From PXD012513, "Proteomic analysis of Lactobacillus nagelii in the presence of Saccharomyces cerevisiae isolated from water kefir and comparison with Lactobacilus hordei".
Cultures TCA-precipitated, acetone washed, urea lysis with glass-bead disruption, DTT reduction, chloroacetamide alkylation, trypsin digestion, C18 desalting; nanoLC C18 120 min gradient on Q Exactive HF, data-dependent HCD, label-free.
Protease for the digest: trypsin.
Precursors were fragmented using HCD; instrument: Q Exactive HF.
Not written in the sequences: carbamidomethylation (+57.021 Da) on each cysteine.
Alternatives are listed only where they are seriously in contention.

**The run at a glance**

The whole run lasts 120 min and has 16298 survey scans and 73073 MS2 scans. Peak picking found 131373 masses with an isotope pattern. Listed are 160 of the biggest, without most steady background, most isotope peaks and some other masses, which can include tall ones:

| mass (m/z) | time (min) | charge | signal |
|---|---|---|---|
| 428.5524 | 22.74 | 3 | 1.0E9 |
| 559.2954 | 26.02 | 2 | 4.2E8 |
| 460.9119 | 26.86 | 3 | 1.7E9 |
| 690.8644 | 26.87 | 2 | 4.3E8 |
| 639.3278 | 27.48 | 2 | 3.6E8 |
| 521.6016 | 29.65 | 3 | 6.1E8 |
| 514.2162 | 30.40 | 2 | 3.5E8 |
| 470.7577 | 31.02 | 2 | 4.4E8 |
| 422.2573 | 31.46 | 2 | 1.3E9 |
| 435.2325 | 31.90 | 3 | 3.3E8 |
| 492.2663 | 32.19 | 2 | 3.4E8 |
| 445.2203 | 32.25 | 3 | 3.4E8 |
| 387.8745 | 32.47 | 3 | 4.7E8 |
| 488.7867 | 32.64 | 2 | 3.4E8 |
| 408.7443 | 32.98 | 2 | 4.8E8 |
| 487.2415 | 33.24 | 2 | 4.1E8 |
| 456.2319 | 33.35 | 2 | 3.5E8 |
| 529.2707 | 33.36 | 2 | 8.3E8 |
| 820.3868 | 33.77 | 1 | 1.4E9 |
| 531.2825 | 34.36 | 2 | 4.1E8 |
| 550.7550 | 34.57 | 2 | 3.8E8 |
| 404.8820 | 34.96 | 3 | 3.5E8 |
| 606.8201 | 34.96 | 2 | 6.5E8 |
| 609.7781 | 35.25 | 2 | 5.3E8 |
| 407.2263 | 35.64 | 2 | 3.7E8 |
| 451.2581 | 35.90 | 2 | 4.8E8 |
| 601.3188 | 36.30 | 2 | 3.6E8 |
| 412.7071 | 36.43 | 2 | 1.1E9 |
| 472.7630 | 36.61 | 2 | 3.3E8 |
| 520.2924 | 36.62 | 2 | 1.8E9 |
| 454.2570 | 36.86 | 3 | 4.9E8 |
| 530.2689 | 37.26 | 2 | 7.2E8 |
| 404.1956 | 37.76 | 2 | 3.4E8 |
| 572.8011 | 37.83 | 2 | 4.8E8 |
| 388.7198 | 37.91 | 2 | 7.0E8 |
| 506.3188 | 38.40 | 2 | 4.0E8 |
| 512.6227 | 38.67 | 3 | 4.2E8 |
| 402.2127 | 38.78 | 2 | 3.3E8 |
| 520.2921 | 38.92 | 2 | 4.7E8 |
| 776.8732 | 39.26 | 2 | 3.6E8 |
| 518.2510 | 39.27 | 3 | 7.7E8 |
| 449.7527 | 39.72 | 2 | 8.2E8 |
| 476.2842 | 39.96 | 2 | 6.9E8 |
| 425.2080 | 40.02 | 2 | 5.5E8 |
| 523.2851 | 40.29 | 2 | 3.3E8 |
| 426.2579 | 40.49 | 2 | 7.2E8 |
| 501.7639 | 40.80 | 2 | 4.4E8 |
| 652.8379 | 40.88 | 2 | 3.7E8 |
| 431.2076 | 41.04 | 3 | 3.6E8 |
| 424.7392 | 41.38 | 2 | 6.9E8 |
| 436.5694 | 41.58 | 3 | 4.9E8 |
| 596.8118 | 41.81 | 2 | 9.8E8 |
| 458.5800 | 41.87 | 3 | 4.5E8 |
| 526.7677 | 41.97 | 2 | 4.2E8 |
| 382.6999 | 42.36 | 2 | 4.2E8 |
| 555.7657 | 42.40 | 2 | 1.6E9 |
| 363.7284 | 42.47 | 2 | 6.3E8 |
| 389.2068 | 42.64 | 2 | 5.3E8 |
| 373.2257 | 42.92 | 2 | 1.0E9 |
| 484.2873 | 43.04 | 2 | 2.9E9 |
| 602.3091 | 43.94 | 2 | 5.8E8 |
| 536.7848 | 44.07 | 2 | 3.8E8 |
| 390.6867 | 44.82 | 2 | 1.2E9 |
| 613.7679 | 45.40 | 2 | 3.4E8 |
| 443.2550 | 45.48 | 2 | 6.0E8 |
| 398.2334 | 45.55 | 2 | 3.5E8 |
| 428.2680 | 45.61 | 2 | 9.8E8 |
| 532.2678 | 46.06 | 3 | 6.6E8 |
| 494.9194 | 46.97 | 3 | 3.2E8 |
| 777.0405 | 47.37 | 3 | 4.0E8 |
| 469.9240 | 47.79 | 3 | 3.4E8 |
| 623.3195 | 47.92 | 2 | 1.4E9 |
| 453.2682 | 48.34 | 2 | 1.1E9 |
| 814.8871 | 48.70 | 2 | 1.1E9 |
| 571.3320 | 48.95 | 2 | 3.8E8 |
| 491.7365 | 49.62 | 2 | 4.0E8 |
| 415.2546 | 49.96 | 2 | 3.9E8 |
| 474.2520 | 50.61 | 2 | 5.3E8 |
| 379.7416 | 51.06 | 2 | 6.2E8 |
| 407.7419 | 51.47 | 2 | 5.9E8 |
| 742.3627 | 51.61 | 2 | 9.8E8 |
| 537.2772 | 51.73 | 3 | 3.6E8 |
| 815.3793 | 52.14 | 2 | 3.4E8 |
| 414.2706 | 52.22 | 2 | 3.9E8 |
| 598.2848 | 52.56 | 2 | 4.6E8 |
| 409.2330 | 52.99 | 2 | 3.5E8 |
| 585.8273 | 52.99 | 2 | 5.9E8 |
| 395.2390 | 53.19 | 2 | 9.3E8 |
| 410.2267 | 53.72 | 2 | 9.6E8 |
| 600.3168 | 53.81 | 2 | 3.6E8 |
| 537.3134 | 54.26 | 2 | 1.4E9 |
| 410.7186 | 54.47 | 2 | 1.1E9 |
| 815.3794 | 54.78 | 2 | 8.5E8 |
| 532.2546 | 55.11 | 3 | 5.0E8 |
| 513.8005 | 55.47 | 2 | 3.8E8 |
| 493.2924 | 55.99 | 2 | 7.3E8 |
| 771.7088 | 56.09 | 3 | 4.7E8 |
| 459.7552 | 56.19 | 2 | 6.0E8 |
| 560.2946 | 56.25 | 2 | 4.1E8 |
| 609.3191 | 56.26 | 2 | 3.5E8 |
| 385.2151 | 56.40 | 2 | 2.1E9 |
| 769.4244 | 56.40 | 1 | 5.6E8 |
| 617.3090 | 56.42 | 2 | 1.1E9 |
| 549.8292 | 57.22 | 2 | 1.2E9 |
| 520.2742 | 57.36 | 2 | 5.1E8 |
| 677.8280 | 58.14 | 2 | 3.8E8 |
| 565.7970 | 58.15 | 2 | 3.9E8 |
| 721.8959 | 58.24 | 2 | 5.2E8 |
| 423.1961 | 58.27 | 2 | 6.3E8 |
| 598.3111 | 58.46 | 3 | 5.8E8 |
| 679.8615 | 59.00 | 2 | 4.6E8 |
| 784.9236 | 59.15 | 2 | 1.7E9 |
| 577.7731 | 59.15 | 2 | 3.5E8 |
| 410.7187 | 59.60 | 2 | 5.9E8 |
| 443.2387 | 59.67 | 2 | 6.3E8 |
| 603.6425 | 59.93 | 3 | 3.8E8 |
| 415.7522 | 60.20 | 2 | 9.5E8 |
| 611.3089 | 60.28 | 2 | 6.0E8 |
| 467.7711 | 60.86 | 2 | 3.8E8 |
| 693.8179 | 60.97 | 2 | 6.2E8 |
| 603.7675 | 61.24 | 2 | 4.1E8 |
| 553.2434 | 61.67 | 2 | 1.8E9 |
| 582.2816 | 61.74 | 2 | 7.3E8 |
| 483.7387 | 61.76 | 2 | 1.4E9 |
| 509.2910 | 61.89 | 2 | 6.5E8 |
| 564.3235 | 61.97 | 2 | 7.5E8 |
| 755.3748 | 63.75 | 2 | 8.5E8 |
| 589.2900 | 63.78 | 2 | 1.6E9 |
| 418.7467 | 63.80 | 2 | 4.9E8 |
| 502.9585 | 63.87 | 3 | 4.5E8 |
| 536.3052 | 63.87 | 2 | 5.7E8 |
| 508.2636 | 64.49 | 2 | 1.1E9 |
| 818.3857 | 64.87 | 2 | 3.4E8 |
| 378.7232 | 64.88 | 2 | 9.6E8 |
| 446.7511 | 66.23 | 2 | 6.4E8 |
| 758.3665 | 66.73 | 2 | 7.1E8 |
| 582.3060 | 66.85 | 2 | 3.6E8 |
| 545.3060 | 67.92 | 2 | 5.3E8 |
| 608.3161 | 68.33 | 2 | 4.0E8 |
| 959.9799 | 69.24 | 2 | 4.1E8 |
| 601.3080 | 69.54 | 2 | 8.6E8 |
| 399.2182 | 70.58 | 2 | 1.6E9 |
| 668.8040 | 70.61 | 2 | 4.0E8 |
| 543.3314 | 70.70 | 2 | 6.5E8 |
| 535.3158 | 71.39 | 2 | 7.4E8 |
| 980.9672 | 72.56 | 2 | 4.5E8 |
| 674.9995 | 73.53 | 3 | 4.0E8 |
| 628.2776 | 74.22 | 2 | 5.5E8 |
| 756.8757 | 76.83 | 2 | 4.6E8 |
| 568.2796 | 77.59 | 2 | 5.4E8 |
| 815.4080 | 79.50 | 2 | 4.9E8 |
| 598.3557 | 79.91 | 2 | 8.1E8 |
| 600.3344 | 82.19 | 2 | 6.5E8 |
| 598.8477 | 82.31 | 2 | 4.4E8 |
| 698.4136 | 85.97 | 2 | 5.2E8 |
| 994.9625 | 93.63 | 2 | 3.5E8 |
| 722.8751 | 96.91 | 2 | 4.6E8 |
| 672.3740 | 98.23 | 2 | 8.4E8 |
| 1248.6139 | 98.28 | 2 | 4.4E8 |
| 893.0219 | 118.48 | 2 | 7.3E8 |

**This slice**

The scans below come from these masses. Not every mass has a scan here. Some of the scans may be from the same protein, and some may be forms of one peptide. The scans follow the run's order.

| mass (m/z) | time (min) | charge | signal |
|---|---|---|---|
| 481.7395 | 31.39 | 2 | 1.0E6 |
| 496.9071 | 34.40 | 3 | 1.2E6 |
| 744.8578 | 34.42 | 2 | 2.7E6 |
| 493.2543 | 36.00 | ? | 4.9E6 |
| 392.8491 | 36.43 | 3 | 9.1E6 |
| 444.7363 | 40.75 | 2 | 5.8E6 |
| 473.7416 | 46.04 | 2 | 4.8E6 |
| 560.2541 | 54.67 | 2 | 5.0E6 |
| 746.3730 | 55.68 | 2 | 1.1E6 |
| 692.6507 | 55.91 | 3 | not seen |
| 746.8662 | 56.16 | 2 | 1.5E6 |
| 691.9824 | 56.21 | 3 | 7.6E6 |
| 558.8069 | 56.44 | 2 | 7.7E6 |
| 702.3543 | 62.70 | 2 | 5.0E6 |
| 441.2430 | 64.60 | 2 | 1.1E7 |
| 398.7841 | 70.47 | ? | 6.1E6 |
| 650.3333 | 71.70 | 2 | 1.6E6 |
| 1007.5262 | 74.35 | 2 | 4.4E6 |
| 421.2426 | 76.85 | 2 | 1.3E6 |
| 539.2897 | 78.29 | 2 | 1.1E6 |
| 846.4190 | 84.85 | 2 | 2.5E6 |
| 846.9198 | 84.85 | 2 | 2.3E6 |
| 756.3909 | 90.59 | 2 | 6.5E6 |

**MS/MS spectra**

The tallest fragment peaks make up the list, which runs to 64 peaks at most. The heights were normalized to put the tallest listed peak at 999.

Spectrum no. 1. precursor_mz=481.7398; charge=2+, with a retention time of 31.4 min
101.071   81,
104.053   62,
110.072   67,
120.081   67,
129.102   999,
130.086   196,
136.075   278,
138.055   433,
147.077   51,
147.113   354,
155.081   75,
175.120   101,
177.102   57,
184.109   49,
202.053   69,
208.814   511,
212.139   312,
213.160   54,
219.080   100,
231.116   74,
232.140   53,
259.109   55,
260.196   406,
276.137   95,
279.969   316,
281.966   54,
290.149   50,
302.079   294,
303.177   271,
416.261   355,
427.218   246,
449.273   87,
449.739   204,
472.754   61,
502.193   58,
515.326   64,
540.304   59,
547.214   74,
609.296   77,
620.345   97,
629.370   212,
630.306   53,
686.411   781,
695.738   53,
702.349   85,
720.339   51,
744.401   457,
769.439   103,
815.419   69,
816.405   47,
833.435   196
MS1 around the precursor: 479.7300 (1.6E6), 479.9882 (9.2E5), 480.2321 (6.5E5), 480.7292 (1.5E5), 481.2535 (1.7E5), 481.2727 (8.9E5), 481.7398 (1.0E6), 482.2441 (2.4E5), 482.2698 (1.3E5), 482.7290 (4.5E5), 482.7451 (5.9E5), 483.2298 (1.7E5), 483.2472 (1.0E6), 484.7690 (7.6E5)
Explained peaks:
175.12  y1 +R
232.14  y2 +G
303.18  y3 +A
416.26  y4 +I
515.33  y5 +V
629.37  y6 +N
744.40  y7 +D
219.08  b2 +AM[Oxidation]
547.21  b5 +DNV
155.08  b2-CH4SO
449.74  precursor-CH4SO²⁺
104.05  immonium M
What it could be:
1) AM[Oxidation]DNVIAGR - 99%

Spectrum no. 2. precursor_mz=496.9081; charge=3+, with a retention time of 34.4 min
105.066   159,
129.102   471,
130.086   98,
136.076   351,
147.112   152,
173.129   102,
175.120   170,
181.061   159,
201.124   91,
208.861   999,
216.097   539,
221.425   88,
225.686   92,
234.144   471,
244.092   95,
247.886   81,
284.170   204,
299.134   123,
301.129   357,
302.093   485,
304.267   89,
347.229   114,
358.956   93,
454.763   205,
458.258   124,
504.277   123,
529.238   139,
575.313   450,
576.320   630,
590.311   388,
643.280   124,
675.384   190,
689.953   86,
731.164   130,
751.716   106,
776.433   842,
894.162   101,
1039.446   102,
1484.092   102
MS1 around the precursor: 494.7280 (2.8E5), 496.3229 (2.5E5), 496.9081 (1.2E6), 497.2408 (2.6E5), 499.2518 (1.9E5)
Explained peaks:
147.11  y1 +K
234.14  y2 +S
347.23  y3 +I
590.31  y5 +NE
301.13  b2 +YH
529.24  b4 +ID
643.28  b5 +N
129.10  y1-H2O
130.09  y1-NH3
458.26  y4-H2O
136.08  immonium Y
What it could be:
1) YHIDNQQNEISK - 99%

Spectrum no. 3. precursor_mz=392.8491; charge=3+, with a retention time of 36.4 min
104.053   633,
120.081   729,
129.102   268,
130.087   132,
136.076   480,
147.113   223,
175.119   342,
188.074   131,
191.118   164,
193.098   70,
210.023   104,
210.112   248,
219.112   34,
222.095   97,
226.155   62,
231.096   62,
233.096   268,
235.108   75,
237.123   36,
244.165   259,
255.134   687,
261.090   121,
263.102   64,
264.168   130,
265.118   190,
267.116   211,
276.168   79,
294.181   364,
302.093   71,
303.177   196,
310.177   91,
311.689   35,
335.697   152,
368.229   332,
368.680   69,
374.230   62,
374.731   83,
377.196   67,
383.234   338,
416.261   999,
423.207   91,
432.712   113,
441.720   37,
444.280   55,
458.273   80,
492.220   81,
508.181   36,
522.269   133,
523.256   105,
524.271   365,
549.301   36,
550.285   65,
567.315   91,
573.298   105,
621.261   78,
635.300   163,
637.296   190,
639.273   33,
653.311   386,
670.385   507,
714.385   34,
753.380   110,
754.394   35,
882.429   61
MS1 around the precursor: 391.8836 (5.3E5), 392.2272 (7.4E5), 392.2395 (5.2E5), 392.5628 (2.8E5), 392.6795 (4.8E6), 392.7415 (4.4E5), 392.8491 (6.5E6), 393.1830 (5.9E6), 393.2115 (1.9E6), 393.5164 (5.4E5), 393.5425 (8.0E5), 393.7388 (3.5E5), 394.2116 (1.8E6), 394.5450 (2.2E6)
Explained peaks:
147.11  y1 +K
244.17  y2 +P
444.28  y4 +SL
753.38  y7 +GDH
377.20  y7²⁺
882.43  y8 +E
441.72  y8²⁺
523.26  y9²⁺ +Y
129.10  y1-H2O
130.09  y1-NH3
226.16  y2-H2O
368.68  y7-NH3²⁺
432.71  y8-H2O²⁺
267.12  a2
104.05  immonium M
136.08  immonium Y
What it could be:
1) MYEGDHSLPK - 99%

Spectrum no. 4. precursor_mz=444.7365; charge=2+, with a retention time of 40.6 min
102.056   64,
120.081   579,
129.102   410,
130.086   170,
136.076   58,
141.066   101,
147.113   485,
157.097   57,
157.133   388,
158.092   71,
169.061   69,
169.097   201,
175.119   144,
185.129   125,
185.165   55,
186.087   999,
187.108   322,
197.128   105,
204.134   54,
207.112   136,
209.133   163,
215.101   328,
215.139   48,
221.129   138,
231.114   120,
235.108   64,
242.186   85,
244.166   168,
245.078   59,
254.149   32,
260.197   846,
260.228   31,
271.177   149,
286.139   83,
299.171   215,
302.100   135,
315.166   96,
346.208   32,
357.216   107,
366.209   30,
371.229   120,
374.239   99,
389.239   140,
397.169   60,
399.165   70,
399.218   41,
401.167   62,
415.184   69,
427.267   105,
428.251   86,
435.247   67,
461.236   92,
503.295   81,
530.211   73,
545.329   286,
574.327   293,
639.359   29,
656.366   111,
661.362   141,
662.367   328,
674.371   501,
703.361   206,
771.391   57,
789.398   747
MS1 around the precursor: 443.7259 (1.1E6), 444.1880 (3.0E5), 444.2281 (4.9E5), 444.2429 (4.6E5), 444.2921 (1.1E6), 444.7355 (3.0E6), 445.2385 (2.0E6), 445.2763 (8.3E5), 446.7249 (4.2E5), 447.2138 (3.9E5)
Explained peaks:
147.11  y1 +K
260.20  y2 +L
389.24  y3 +E
545.33  y5 +GV
674.37  y6 +E
789.40  y7 +D
215.10  b2 +VD
401.17  b4 +EG
129.10  y1-H2O
130.09  y1-NH3
242.19  y2-H2O
371.23  y3-H2O
656.37  y6-H2O
771.39  y7-H2O
187.11  a2
286.14  internal-EGV
302.10  internal-DEG
415.18  internal-EGVE
102.06  immonium E
What it could be:
1) VDEGVELK - 99%

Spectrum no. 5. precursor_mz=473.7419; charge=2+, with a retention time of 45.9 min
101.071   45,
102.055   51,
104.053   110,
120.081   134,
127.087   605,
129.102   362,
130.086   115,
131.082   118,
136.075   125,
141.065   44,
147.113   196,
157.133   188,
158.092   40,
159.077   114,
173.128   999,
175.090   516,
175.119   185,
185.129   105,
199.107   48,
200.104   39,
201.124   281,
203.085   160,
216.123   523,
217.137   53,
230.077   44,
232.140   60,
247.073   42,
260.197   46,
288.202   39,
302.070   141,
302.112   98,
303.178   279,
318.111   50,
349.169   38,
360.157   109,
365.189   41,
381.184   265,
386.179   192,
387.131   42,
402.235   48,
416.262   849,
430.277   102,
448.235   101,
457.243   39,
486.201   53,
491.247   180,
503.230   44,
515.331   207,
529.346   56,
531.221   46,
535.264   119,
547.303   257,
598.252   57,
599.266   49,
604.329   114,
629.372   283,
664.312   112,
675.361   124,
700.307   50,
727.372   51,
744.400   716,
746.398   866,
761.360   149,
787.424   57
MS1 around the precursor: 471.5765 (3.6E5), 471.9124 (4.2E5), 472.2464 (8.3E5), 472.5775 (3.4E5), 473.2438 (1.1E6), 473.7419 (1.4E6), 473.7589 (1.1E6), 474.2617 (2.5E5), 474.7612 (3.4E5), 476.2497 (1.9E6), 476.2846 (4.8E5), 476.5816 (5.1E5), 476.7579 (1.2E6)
Compared with scan 1, this peptide measures about 16.00 Da lighter. Recurring here: scan 1's y1, y2, y3, y4, y5, y6 and y7. Shifted by that mass: scan 1's b2 to 203.09, b5 to 531.22.
Explained peaks:
175.12  y1 +R
232.14  y2 +G
303.18  y3 +A
416.26  y4 +I
515.33  y5 +V
629.37  y6 +N
744.40  y7 +D
203.09  b2 +AM
318.11  b3 +D
531.22  b5 +NV
158.09  y1-NH3
727.37  y7-NH3
175.09  a2
503.23  a5
104.05  immonium M
What it could be:
1) AMDNVIAGR - 99%
Likely also present: TVAQVCLR (2+, m/z 473.76): b2 201.12, y2 288.20, y3 448.24, y4 547.30, y5 675.36, y6 746.40

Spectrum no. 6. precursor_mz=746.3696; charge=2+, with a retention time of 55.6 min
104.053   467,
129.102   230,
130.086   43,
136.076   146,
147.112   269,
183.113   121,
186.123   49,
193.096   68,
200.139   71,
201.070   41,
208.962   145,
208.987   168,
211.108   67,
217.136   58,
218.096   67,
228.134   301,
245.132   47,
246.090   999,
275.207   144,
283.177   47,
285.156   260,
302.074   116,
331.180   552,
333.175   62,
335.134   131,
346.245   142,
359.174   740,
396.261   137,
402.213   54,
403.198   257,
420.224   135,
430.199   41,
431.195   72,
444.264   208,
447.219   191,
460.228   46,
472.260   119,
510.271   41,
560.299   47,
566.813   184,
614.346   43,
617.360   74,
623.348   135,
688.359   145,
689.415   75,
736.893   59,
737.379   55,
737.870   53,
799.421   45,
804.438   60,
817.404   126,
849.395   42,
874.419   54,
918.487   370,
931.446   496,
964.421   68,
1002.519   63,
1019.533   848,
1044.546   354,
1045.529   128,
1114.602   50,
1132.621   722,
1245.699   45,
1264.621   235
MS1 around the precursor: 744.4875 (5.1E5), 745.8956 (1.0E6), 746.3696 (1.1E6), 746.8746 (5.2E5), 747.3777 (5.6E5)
Explained peaks:
147.11  y1 +K
333.18  y3 +GE
447.22  y4 +N
560.30  y5 +I
688.36  y6 +Q
817.40  y7 +E
931.45  y8 +N
1264.62  y11 +GYI
228.13  b2 +LN
285.16  b3 +G
1045.53  b9
129.10  y1-H2O
130.09  y1-NH3
211.11  b2-NH3
431.20  b4-NH3
200.14  a2
335.13  internal-NGY
136.08  immonium Y
What it could be:
1) LNGYINEQINGEK - 90%

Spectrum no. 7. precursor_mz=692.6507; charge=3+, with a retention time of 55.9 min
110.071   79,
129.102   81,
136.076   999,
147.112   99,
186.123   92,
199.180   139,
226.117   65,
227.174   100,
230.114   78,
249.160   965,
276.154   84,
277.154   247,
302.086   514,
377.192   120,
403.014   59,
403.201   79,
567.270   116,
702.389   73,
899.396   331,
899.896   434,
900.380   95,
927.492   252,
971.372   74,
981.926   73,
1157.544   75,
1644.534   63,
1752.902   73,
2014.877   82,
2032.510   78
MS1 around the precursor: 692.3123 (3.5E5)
Explained peaks:
147.11  y1 +K
276.15  y2 +E
567.27  y4 +YQ
899.40  y15²⁺
277.15  b2 +LY
899.90  b15²⁺
129.10  y1-H2O
249.16  a2
110.07  immonium H
136.08  immonium Y
What it could be:
1) LYSSDACHNQAFIYQEK with an M+2 precursor - 80%

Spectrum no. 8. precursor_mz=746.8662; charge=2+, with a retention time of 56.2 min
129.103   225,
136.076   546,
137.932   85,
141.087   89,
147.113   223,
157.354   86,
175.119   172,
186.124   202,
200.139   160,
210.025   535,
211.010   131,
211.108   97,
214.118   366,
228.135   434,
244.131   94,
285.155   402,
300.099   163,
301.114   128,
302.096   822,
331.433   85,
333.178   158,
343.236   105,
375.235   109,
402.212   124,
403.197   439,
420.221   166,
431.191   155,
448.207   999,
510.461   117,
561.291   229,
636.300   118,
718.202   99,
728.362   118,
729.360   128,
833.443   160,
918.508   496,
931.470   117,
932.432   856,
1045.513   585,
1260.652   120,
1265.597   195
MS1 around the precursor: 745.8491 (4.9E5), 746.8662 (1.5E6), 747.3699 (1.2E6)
Against scan 6, this peptide measures about 0.99 Da heavier. Recurring here: scan 6's b2, b3, b9, y1 and y3. Moved by the same mass: scan 6's y4 to 448.21, y5 to 561.29, y11 to 1265.60.
Explained peaks:
147.11  y1 +K
333.18  y3 +GE
448.21  y4 +N[Deamidated]
561.29  y5 +I
1265.60  y11
228.14  b2 +LN
285.16  b3 +G
932.43  b8
1045.51  b9 +I
129.10  y1-H2O
211.11  b2-NH3
431.19  b4-NH3
200.14  a2
302.10  internal-N[Deamidated]GE
136.08  immonium Y
What it could be:
1) LNGYINEQIN[Deamidated]GEK - 99%

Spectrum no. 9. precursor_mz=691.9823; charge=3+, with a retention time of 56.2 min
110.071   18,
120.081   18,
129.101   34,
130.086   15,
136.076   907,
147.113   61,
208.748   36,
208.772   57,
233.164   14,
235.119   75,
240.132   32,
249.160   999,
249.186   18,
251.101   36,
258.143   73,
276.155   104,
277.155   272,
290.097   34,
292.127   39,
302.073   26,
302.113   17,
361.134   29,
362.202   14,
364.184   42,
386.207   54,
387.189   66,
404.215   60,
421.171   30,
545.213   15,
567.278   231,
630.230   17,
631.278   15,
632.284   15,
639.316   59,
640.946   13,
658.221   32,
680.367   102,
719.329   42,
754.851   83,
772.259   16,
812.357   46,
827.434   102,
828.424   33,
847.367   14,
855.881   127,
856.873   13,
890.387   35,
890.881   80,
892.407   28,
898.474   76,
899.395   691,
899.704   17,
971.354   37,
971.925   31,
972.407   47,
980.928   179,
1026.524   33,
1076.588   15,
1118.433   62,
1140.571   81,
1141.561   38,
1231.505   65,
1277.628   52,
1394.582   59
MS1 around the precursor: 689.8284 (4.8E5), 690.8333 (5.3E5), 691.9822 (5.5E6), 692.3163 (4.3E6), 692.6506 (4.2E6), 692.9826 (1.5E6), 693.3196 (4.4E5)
Explained peaks:
147.11  y1 +K
276.16  y2 +E
404.22  y3 +Q
567.28  y4 +Y
680.37  y5 +I
827.43  y6 +F
898.47  y7 +A
1026.52  y8 +Q
1140.57  y9 +N
1277.63  y10 +H
639.32  y10²⁺
719.33  y11²⁺ +C
754.85  y12²⁺ +A
812.36  y13²⁺ +D
855.88  y14²⁺ +S
899.40  y15²⁺ +S
980.93  y16²⁺ +Y
277.16  b2 +LY
364.18  b3 +S
1394.58  b12
129.10  y1-H2O
130.09  y1-NH3
258.14  y2-H2O
386.21  y3-H2O
387.19  y3-NH3
847.37  y14-NH3²⁺
890.39  y15-H2O²⁺
971.93  y16-H2O²⁺
972.41  y16-NH3²⁺
890.88  b15-H2O²⁺
249.16  a2
251.10  internal-YS
290.10  internal-SSD
292.13  internal-YQ
361.13  internal-SSDA
421.17  internal-YQE
110.07  immonium H
120.08  immonium F
136.08  immonium Y
What it could be:
1) LYSSDACHNQAFIYQEK - 99%

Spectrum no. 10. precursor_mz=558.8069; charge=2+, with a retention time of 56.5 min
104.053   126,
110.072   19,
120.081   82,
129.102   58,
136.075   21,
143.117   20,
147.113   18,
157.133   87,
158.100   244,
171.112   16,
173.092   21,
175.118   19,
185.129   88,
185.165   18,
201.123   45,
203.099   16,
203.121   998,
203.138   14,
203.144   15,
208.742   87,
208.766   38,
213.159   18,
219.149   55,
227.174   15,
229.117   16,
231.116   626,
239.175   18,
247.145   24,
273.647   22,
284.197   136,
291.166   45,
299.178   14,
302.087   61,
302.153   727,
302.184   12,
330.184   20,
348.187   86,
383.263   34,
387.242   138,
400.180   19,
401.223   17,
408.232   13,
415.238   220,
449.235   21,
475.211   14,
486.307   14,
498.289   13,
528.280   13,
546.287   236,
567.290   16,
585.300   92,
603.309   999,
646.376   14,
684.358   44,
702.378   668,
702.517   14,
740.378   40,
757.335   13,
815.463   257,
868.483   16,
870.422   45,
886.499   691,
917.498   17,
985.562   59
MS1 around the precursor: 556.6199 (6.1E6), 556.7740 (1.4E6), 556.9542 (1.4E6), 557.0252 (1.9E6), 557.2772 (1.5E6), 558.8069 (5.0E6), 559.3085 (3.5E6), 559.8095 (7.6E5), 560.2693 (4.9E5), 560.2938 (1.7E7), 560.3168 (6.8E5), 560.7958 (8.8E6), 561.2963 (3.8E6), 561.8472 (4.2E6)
Explained peaks:
147.11  y1 +K
291.17  y3 +SG
348.19  y4 +G
449.24  y5 +T
546.29  y6 +P
273.65  y6²⁺
603.31  y7 +G
702.38  y8 +V
815.46  y9 +L
408.23  y9²⁺
886.50  y10 +A
985.56  y11 +V
231.12  b2 +MV
302.15  b3 +A
415.24  b4 +L
129.10  y1-H2O
528.28  y6-H2O
585.30  y7-H2O
868.48  y10-H2O
203.12  a2
387.24  a4
143.12  internal-VA-CO
157.13  internal-AL-CO
171.11  internal-VA
185.13  internal-AL
185.17  internal-LV-CO
213.16  internal-LV
284.20  internal-VAL
383.26  internal-VALV
400.18  internal-PTGSG
104.05  immonium M
What it could be:
1) MVALVGPTGSGK - 99%

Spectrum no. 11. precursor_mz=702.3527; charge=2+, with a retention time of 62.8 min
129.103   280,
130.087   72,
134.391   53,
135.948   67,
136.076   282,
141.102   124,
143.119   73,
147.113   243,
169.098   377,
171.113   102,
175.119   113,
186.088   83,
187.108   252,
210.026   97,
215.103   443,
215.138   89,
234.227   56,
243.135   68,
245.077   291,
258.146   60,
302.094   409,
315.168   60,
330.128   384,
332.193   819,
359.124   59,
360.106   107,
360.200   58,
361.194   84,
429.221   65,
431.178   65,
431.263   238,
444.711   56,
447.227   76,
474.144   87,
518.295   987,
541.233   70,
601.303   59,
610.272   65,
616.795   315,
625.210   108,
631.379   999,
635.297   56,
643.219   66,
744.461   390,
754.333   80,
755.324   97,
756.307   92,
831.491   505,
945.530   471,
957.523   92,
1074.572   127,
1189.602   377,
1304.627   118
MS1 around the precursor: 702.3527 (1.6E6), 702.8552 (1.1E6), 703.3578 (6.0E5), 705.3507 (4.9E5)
Explained peaks:
147.11  y1 +K
332.19  y3 +GQ
431.26  y4 +V
518.30  y5 +S
631.38  y6 +L
744.46  y7 +I
831.49  y8 +S
945.53  y9 +N
1074.57  y10 +E
1189.60  y11 +D
1304.63  y12 +D
215.10  b2 +VD
330.13  b3 +D
129.10  y1-H2O
130.09  y1-NH3
258.15  y2-NH3
315.17  y3-NH3
643.22  b6-NH3
755.32  b7-H2O
756.31  b7-NH3
187.11  a2
186.09  internal-GQ
245.08  internal-DE
360.11  internal-DDE
474.14  internal-DDEN
What it could be:
1) VDDENSILSVGQK - 99%

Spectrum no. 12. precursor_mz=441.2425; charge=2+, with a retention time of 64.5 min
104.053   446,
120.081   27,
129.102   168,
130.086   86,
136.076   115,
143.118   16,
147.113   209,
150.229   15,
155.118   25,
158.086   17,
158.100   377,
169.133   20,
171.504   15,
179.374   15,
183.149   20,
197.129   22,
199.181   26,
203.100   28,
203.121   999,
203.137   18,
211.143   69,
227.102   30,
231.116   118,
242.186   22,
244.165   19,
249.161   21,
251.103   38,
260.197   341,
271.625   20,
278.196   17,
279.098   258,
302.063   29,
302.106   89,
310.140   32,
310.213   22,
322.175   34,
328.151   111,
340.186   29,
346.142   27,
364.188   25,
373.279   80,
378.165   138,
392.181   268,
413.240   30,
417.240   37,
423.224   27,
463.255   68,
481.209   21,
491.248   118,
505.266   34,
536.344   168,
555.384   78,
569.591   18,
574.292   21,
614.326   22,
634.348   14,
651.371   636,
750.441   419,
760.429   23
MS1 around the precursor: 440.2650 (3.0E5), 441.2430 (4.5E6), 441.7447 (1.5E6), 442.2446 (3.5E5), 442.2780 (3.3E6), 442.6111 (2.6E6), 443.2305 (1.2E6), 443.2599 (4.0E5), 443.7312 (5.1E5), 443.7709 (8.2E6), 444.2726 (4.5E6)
Explained peaks:
147.11  y1 +K
260.20  y2 +I
373.28  y3 +I
536.34  y4 +Y
651.37  y5 +D
750.44  y6 +V
231.12  b2 +MV
346.14  b3 +D
129.10  y1-H2O
130.09  y1-NH3
242.19  y2-H2O
634.35  y5-NH3
203.12  a2
251.10  internal-DY-CO
279.10  internal-DY
378.17  internal-VDY
392.18  internal-DYI
491.25  internal-VDYI
505.27  internal-DYII
104.05  immonium M
136.08  immonium Y
What it could be:
1) MVDYIIK - 99%

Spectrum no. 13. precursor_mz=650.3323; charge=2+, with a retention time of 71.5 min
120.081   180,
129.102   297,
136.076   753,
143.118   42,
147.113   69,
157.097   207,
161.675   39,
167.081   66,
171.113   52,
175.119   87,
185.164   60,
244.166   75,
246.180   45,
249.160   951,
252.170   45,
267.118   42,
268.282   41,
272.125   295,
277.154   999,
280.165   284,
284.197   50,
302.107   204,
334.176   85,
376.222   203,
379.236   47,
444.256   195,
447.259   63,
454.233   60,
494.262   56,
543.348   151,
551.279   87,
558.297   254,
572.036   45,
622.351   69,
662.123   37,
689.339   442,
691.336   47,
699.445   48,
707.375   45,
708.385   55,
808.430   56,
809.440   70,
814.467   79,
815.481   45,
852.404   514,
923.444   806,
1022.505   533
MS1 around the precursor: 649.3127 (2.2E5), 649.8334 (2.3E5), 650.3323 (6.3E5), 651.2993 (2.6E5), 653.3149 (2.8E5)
Explained peaks:
175.12  y1 +R
444.26  y4 +PAT
558.30  y5 +N
689.34  y6 +M
852.40  y7 +Y
923.44  y8 +A
1022.51  y9 +V
277.15  b2 +YL
376.22  b3 +V
447.26  b4 +A
249.16  a2
143.12  internal-VA-CO
171.11  internal-VA
284.20  internal-LVA
334.18  internal-VAY
136.08  immonium Y
What it could be:
1) YLVAYMNPATR with an M+1 precursor - 99%

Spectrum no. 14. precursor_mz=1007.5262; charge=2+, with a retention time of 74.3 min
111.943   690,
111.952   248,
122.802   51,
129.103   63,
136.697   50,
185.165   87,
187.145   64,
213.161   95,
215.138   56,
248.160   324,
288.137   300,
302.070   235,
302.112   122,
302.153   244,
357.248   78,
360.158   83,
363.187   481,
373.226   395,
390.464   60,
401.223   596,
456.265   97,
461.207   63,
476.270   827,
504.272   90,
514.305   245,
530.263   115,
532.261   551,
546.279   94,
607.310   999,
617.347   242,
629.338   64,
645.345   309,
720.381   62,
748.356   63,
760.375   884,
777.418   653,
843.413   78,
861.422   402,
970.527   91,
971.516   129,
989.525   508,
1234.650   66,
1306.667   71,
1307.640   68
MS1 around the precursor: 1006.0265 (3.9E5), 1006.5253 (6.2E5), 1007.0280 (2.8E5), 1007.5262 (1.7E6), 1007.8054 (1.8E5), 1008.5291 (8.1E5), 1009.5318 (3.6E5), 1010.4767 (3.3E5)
Explained peaks: none
What it could be: no reliable match

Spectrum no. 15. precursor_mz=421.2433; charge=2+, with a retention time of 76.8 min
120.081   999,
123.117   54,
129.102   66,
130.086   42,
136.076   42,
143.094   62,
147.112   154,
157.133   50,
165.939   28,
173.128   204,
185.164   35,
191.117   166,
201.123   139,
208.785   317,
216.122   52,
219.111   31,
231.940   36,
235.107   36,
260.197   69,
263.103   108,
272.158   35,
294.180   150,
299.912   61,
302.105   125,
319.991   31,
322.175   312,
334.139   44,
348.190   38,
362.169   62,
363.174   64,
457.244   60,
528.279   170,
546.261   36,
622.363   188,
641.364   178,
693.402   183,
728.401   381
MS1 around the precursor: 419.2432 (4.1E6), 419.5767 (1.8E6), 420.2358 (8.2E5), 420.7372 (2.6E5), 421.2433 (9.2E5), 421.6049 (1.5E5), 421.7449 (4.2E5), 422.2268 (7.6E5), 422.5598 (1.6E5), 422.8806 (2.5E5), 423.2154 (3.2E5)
Explained peaks:
147.11  y1 +K
294.18  y2 +F
457.24  y3 +Y
528.28  y4 +A
641.36  y5 +I
728.40  y6 +S
201.12  b2 +LS
129.10  y1-H2O
130.09  y1-NH3
173.13  a2
235.11  internal-AY
272.16  internal-SIA
348.19  internal-IAY
120.08  immonium F
136.08  immonium Y
What it could be:
1) LSIAYFK - 99%

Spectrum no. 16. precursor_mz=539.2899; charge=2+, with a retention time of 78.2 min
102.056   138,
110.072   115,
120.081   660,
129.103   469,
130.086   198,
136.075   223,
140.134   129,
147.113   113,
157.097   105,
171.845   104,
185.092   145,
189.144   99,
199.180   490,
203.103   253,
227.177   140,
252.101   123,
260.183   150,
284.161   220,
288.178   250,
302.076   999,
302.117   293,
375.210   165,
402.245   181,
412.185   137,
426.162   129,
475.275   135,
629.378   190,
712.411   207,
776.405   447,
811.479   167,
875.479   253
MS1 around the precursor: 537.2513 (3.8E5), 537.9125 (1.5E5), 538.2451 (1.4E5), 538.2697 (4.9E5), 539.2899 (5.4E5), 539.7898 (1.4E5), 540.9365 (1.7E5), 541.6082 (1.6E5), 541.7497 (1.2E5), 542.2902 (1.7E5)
Explained peaks:
402.25  y3 +LNR
629.38  y5 +NL
776.41  y6 +M[Oxidation]
875.48  y7 +V
203.10  b2 +TT
712.41  y6-CH4SO
811.48  y7-CH4SO
185.09  b2-H2O
284.16  b3-H2O
What it could be:
1) TTVM[Oxidation]NLLNR - 99%

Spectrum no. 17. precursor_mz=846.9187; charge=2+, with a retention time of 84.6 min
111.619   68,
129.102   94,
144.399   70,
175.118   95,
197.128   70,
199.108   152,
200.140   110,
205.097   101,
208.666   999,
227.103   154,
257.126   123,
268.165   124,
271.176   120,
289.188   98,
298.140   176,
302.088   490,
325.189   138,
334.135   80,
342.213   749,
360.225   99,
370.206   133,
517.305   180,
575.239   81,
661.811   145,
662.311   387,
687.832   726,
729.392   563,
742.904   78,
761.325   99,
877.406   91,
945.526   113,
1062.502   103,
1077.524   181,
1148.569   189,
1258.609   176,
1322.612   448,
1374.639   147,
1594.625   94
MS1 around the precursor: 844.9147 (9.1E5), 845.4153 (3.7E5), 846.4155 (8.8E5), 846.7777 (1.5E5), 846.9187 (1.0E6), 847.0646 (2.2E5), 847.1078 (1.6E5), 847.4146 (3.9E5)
Explained peaks:
289.19  y3 +AAK
360.23  y4 +A
1077.52  y10
1148.57  y11 +A
1374.64  y13 +PE
687.83  y13²⁺
205.10  b2 +FG
129.10  y1-H2O
200.14  y2-H2O
271.18  y3-H2O
342.21  y4-H2O
What it could be:
1) FGLPEATDEQMIAAAK with an M+1 precursor - 90%

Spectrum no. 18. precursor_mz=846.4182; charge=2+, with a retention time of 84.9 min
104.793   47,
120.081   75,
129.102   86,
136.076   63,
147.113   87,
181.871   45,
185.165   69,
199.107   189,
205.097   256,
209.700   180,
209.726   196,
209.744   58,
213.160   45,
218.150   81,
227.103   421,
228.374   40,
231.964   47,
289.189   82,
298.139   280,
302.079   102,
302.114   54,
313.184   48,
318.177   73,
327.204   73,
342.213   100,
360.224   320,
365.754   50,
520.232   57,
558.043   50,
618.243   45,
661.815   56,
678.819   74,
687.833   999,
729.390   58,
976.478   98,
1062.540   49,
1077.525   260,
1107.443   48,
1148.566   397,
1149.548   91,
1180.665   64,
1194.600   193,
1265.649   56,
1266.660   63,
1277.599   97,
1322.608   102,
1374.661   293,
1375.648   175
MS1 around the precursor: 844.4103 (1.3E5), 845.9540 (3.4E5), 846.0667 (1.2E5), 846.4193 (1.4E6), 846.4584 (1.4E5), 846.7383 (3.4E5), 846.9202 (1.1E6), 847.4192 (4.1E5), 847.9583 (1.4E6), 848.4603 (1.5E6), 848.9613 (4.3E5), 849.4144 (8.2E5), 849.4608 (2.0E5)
Explained peaks:
147.11  y1 +K
218.15  y2 +A
289.19  y3 +A
360.22  y4 +A
976.48  y9
1077.53  y10 +T
1148.57  y11 +A
1277.60  y12 +E
1374.66  y13 +P
687.83  y13²⁺
205.10  b2 +FG
318.18  b3 +L
129.10  y1-H2O
342.21  y4-H2O
678.82  y13-H2O²⁺
199.11  internal-PE-CO
227.10  internal-PE
298.14  internal-PEA
327.20  internal-IAAA
120.08  immonium F
What it could be:
1) FGLPEATDEQMIAAAK - 99%

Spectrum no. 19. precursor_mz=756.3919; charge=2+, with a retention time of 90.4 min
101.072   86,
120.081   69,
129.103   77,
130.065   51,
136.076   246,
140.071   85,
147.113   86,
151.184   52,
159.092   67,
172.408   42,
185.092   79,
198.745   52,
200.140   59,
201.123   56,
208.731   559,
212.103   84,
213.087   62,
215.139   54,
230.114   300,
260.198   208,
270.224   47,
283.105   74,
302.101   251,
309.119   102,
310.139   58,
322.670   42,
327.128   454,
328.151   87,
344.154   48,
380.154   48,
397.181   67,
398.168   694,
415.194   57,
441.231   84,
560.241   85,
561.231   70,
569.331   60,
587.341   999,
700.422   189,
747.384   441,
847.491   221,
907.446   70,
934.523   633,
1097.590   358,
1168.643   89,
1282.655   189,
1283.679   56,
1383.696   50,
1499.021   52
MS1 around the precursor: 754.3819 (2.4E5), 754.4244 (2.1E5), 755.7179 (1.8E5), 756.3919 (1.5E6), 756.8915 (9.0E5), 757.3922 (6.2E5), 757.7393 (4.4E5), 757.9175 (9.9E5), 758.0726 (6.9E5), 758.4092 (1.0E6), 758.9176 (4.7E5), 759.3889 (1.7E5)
Explained peaks:
147.11  y1 +K
260.20  y2 +L
587.34  y5 +PTE
700.42  y6 +L
847.49  y7 +F
934.52  y8 +S
1097.59  y9 +Y
1168.64  y10 +A
1282.66  y11 +N
1383.70  y12 +T
230.11  b2 +QT
344.15  b3 +N
415.19  b4 +A
129.10  y1-H2O
569.33  y5-H2O
212.10  b2-H2O
213.09  b2-NH3
327.13  b3-NH3
397.18  b4-H2O
398.17  b4-NH3
560.24  b5-H2O
561.23  b5-NH3
907.45  b8-H2O
101.07  a1
747.38  precursor-H2O²⁺
310.14  internal-PTE-H2O
328.15  internal-PTE
441.23  internal-LPTE
120.08  immonium F
136.08  immonium Y
What it could be:
1) QTNAYSFLPTELK - 99%

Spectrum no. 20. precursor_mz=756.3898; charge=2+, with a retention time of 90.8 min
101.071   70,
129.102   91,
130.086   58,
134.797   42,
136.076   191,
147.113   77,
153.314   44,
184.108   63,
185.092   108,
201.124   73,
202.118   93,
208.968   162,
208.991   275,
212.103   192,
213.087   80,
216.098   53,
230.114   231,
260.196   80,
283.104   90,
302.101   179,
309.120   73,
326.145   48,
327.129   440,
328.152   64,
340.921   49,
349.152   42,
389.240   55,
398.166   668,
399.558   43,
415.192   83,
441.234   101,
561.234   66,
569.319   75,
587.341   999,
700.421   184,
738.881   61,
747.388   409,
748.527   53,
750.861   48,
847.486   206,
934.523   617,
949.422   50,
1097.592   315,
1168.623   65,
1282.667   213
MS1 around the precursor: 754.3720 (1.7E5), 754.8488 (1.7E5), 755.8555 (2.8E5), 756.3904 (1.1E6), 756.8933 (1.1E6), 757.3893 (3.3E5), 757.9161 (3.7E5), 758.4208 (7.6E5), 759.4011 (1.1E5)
Same precursor as scan 19 and at about the same time. The peaks in common include that scan's y2, y5, y6, y7, y8, y9, y10 and y11.
Explained peaks:
147.11  y1 +K
260.20  y2 +L
389.24  y3 +E
587.34  y5 +PT
700.42  y6 +L
847.49  y7 +F
934.52  y8 +S
1097.59  y9 +Y
1168.62  y10 +A
1282.67  y11 +N
230.11  b2 +QT
415.19  b4 +NA
129.10  y1-H2O
130.09  y1-NH3
569.32  y5-H2O
212.10  b2-H2O
213.09  b2-NH3
326.15  b3-H2O
327.13  b3-NH3
398.17  b4-NH3
561.23  b5-NH3
101.07  a1
202.12  a2
747.39  precursor-H2O²⁺
216.10  internal-TN
328.15  internal-PTE
349.15  internal-NAY
441.23  internal-LPTE
136.08  immonium Y
What it could be:
1) QTNAYSFLPTELK - 99%

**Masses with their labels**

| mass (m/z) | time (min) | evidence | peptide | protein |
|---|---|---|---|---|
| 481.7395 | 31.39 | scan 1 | AM[Oxidation]DNVIAGR | Multidrug ABC transporter permease (A0A3S6QQI9) |
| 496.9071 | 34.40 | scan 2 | YHIDNQQNEISK | Multidrug ABC transporter permease (A0A3S6QQI9) |
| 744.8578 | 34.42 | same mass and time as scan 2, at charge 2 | YHIDNQQNEISK | Multidrug ABC transporter permease (A0A3S6QQI9) |
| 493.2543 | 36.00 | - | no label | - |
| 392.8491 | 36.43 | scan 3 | MYEGDHSLPK | GMP synthase (A0A3Q8C8N8) |
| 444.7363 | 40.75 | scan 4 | VDEGVELK | Multidrug ABC transporter permease (A0A3S6QQI9) |
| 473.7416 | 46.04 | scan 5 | AMDNVIAGR | Multidrug ABC transporter permease (A0A3S6QQI9) |
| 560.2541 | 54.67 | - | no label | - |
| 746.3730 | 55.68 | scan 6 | LNGYINEQINGEK | Multidrug ABC transporter permease (A0A3S6QQI9) |
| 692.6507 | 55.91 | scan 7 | LYSSDACHNQAFIYQEK with an M+2 precursor (uncertain) | GMP synthase (A0A3Q8C8N8), if the peptide is right |
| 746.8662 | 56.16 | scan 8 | LNGYINEQIN[Deamidated]GEK | Multidrug ABC transporter permease (A0A3S6QQI9) |
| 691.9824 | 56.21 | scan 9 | LYSSDACHNQAFIYQEK | GMP synthase (A0A3Q8C8N8) |
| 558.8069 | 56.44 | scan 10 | MVALVGPTGSGK | Multidrug ABC transporter permease (A0A3S6QQI9) |
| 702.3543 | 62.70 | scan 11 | VDDENSILSVGQK | Multidrug ABC transporter permease (A0A3S6QQI9) |
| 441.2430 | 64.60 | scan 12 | MVDYIIK | GMP synthase (A0A3Q8C8N8) |
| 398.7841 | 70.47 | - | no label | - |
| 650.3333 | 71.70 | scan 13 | YLVAYMNPATR with an M+1 precursor | Multidrug ABC transporter permease (A0A3S6QQI9) |
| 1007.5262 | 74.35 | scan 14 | no label | - |
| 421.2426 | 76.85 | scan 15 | LSIAYFK | Multidrug ABC transporter permease (A0A3S6QQI9) |
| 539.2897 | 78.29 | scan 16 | TTVM[Oxidation]NLLNR | Multidrug ABC transporter permease (A0A3S6QQI9) |
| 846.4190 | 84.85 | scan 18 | FGLPEATDEQMIAAAK | Multidrug ABC transporter permease (A0A3S6QQI9) |
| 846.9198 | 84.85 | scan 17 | FGLPEATDEQMIAAAK with an M+1 precursor | Multidrug ABC transporter permease (A0A3S6QQI9) |
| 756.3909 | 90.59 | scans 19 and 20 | QTNAYSFLPTELK | GMP synthase (A0A3Q8C8N8) |

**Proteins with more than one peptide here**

- Scans 1, 2, 4, 5, 6, 8, 10, 11, 13, 15, 16, 17 and 18: 10 peptides of Multidrug ABC transporter permease (BSQ49_08870, A0A3S6QQI9, Liquorilactobacillus hordei). These scans cover residues 6-12, 53-63, 198-222, 350-357, 382-402, 450-465, 484-496 and 532-540 of its 593 residues.
- Scans 3, 9, 12, 19 and 20: 4 peptides of GMP synthase (BSQ49_02045, A0A3Q8C8N8, Liquorilactobacillus hordei). These scans cover residues 27-36, 111-123, 141-157 and 211-217 of its 217 residues. Scan 7 may belong here too.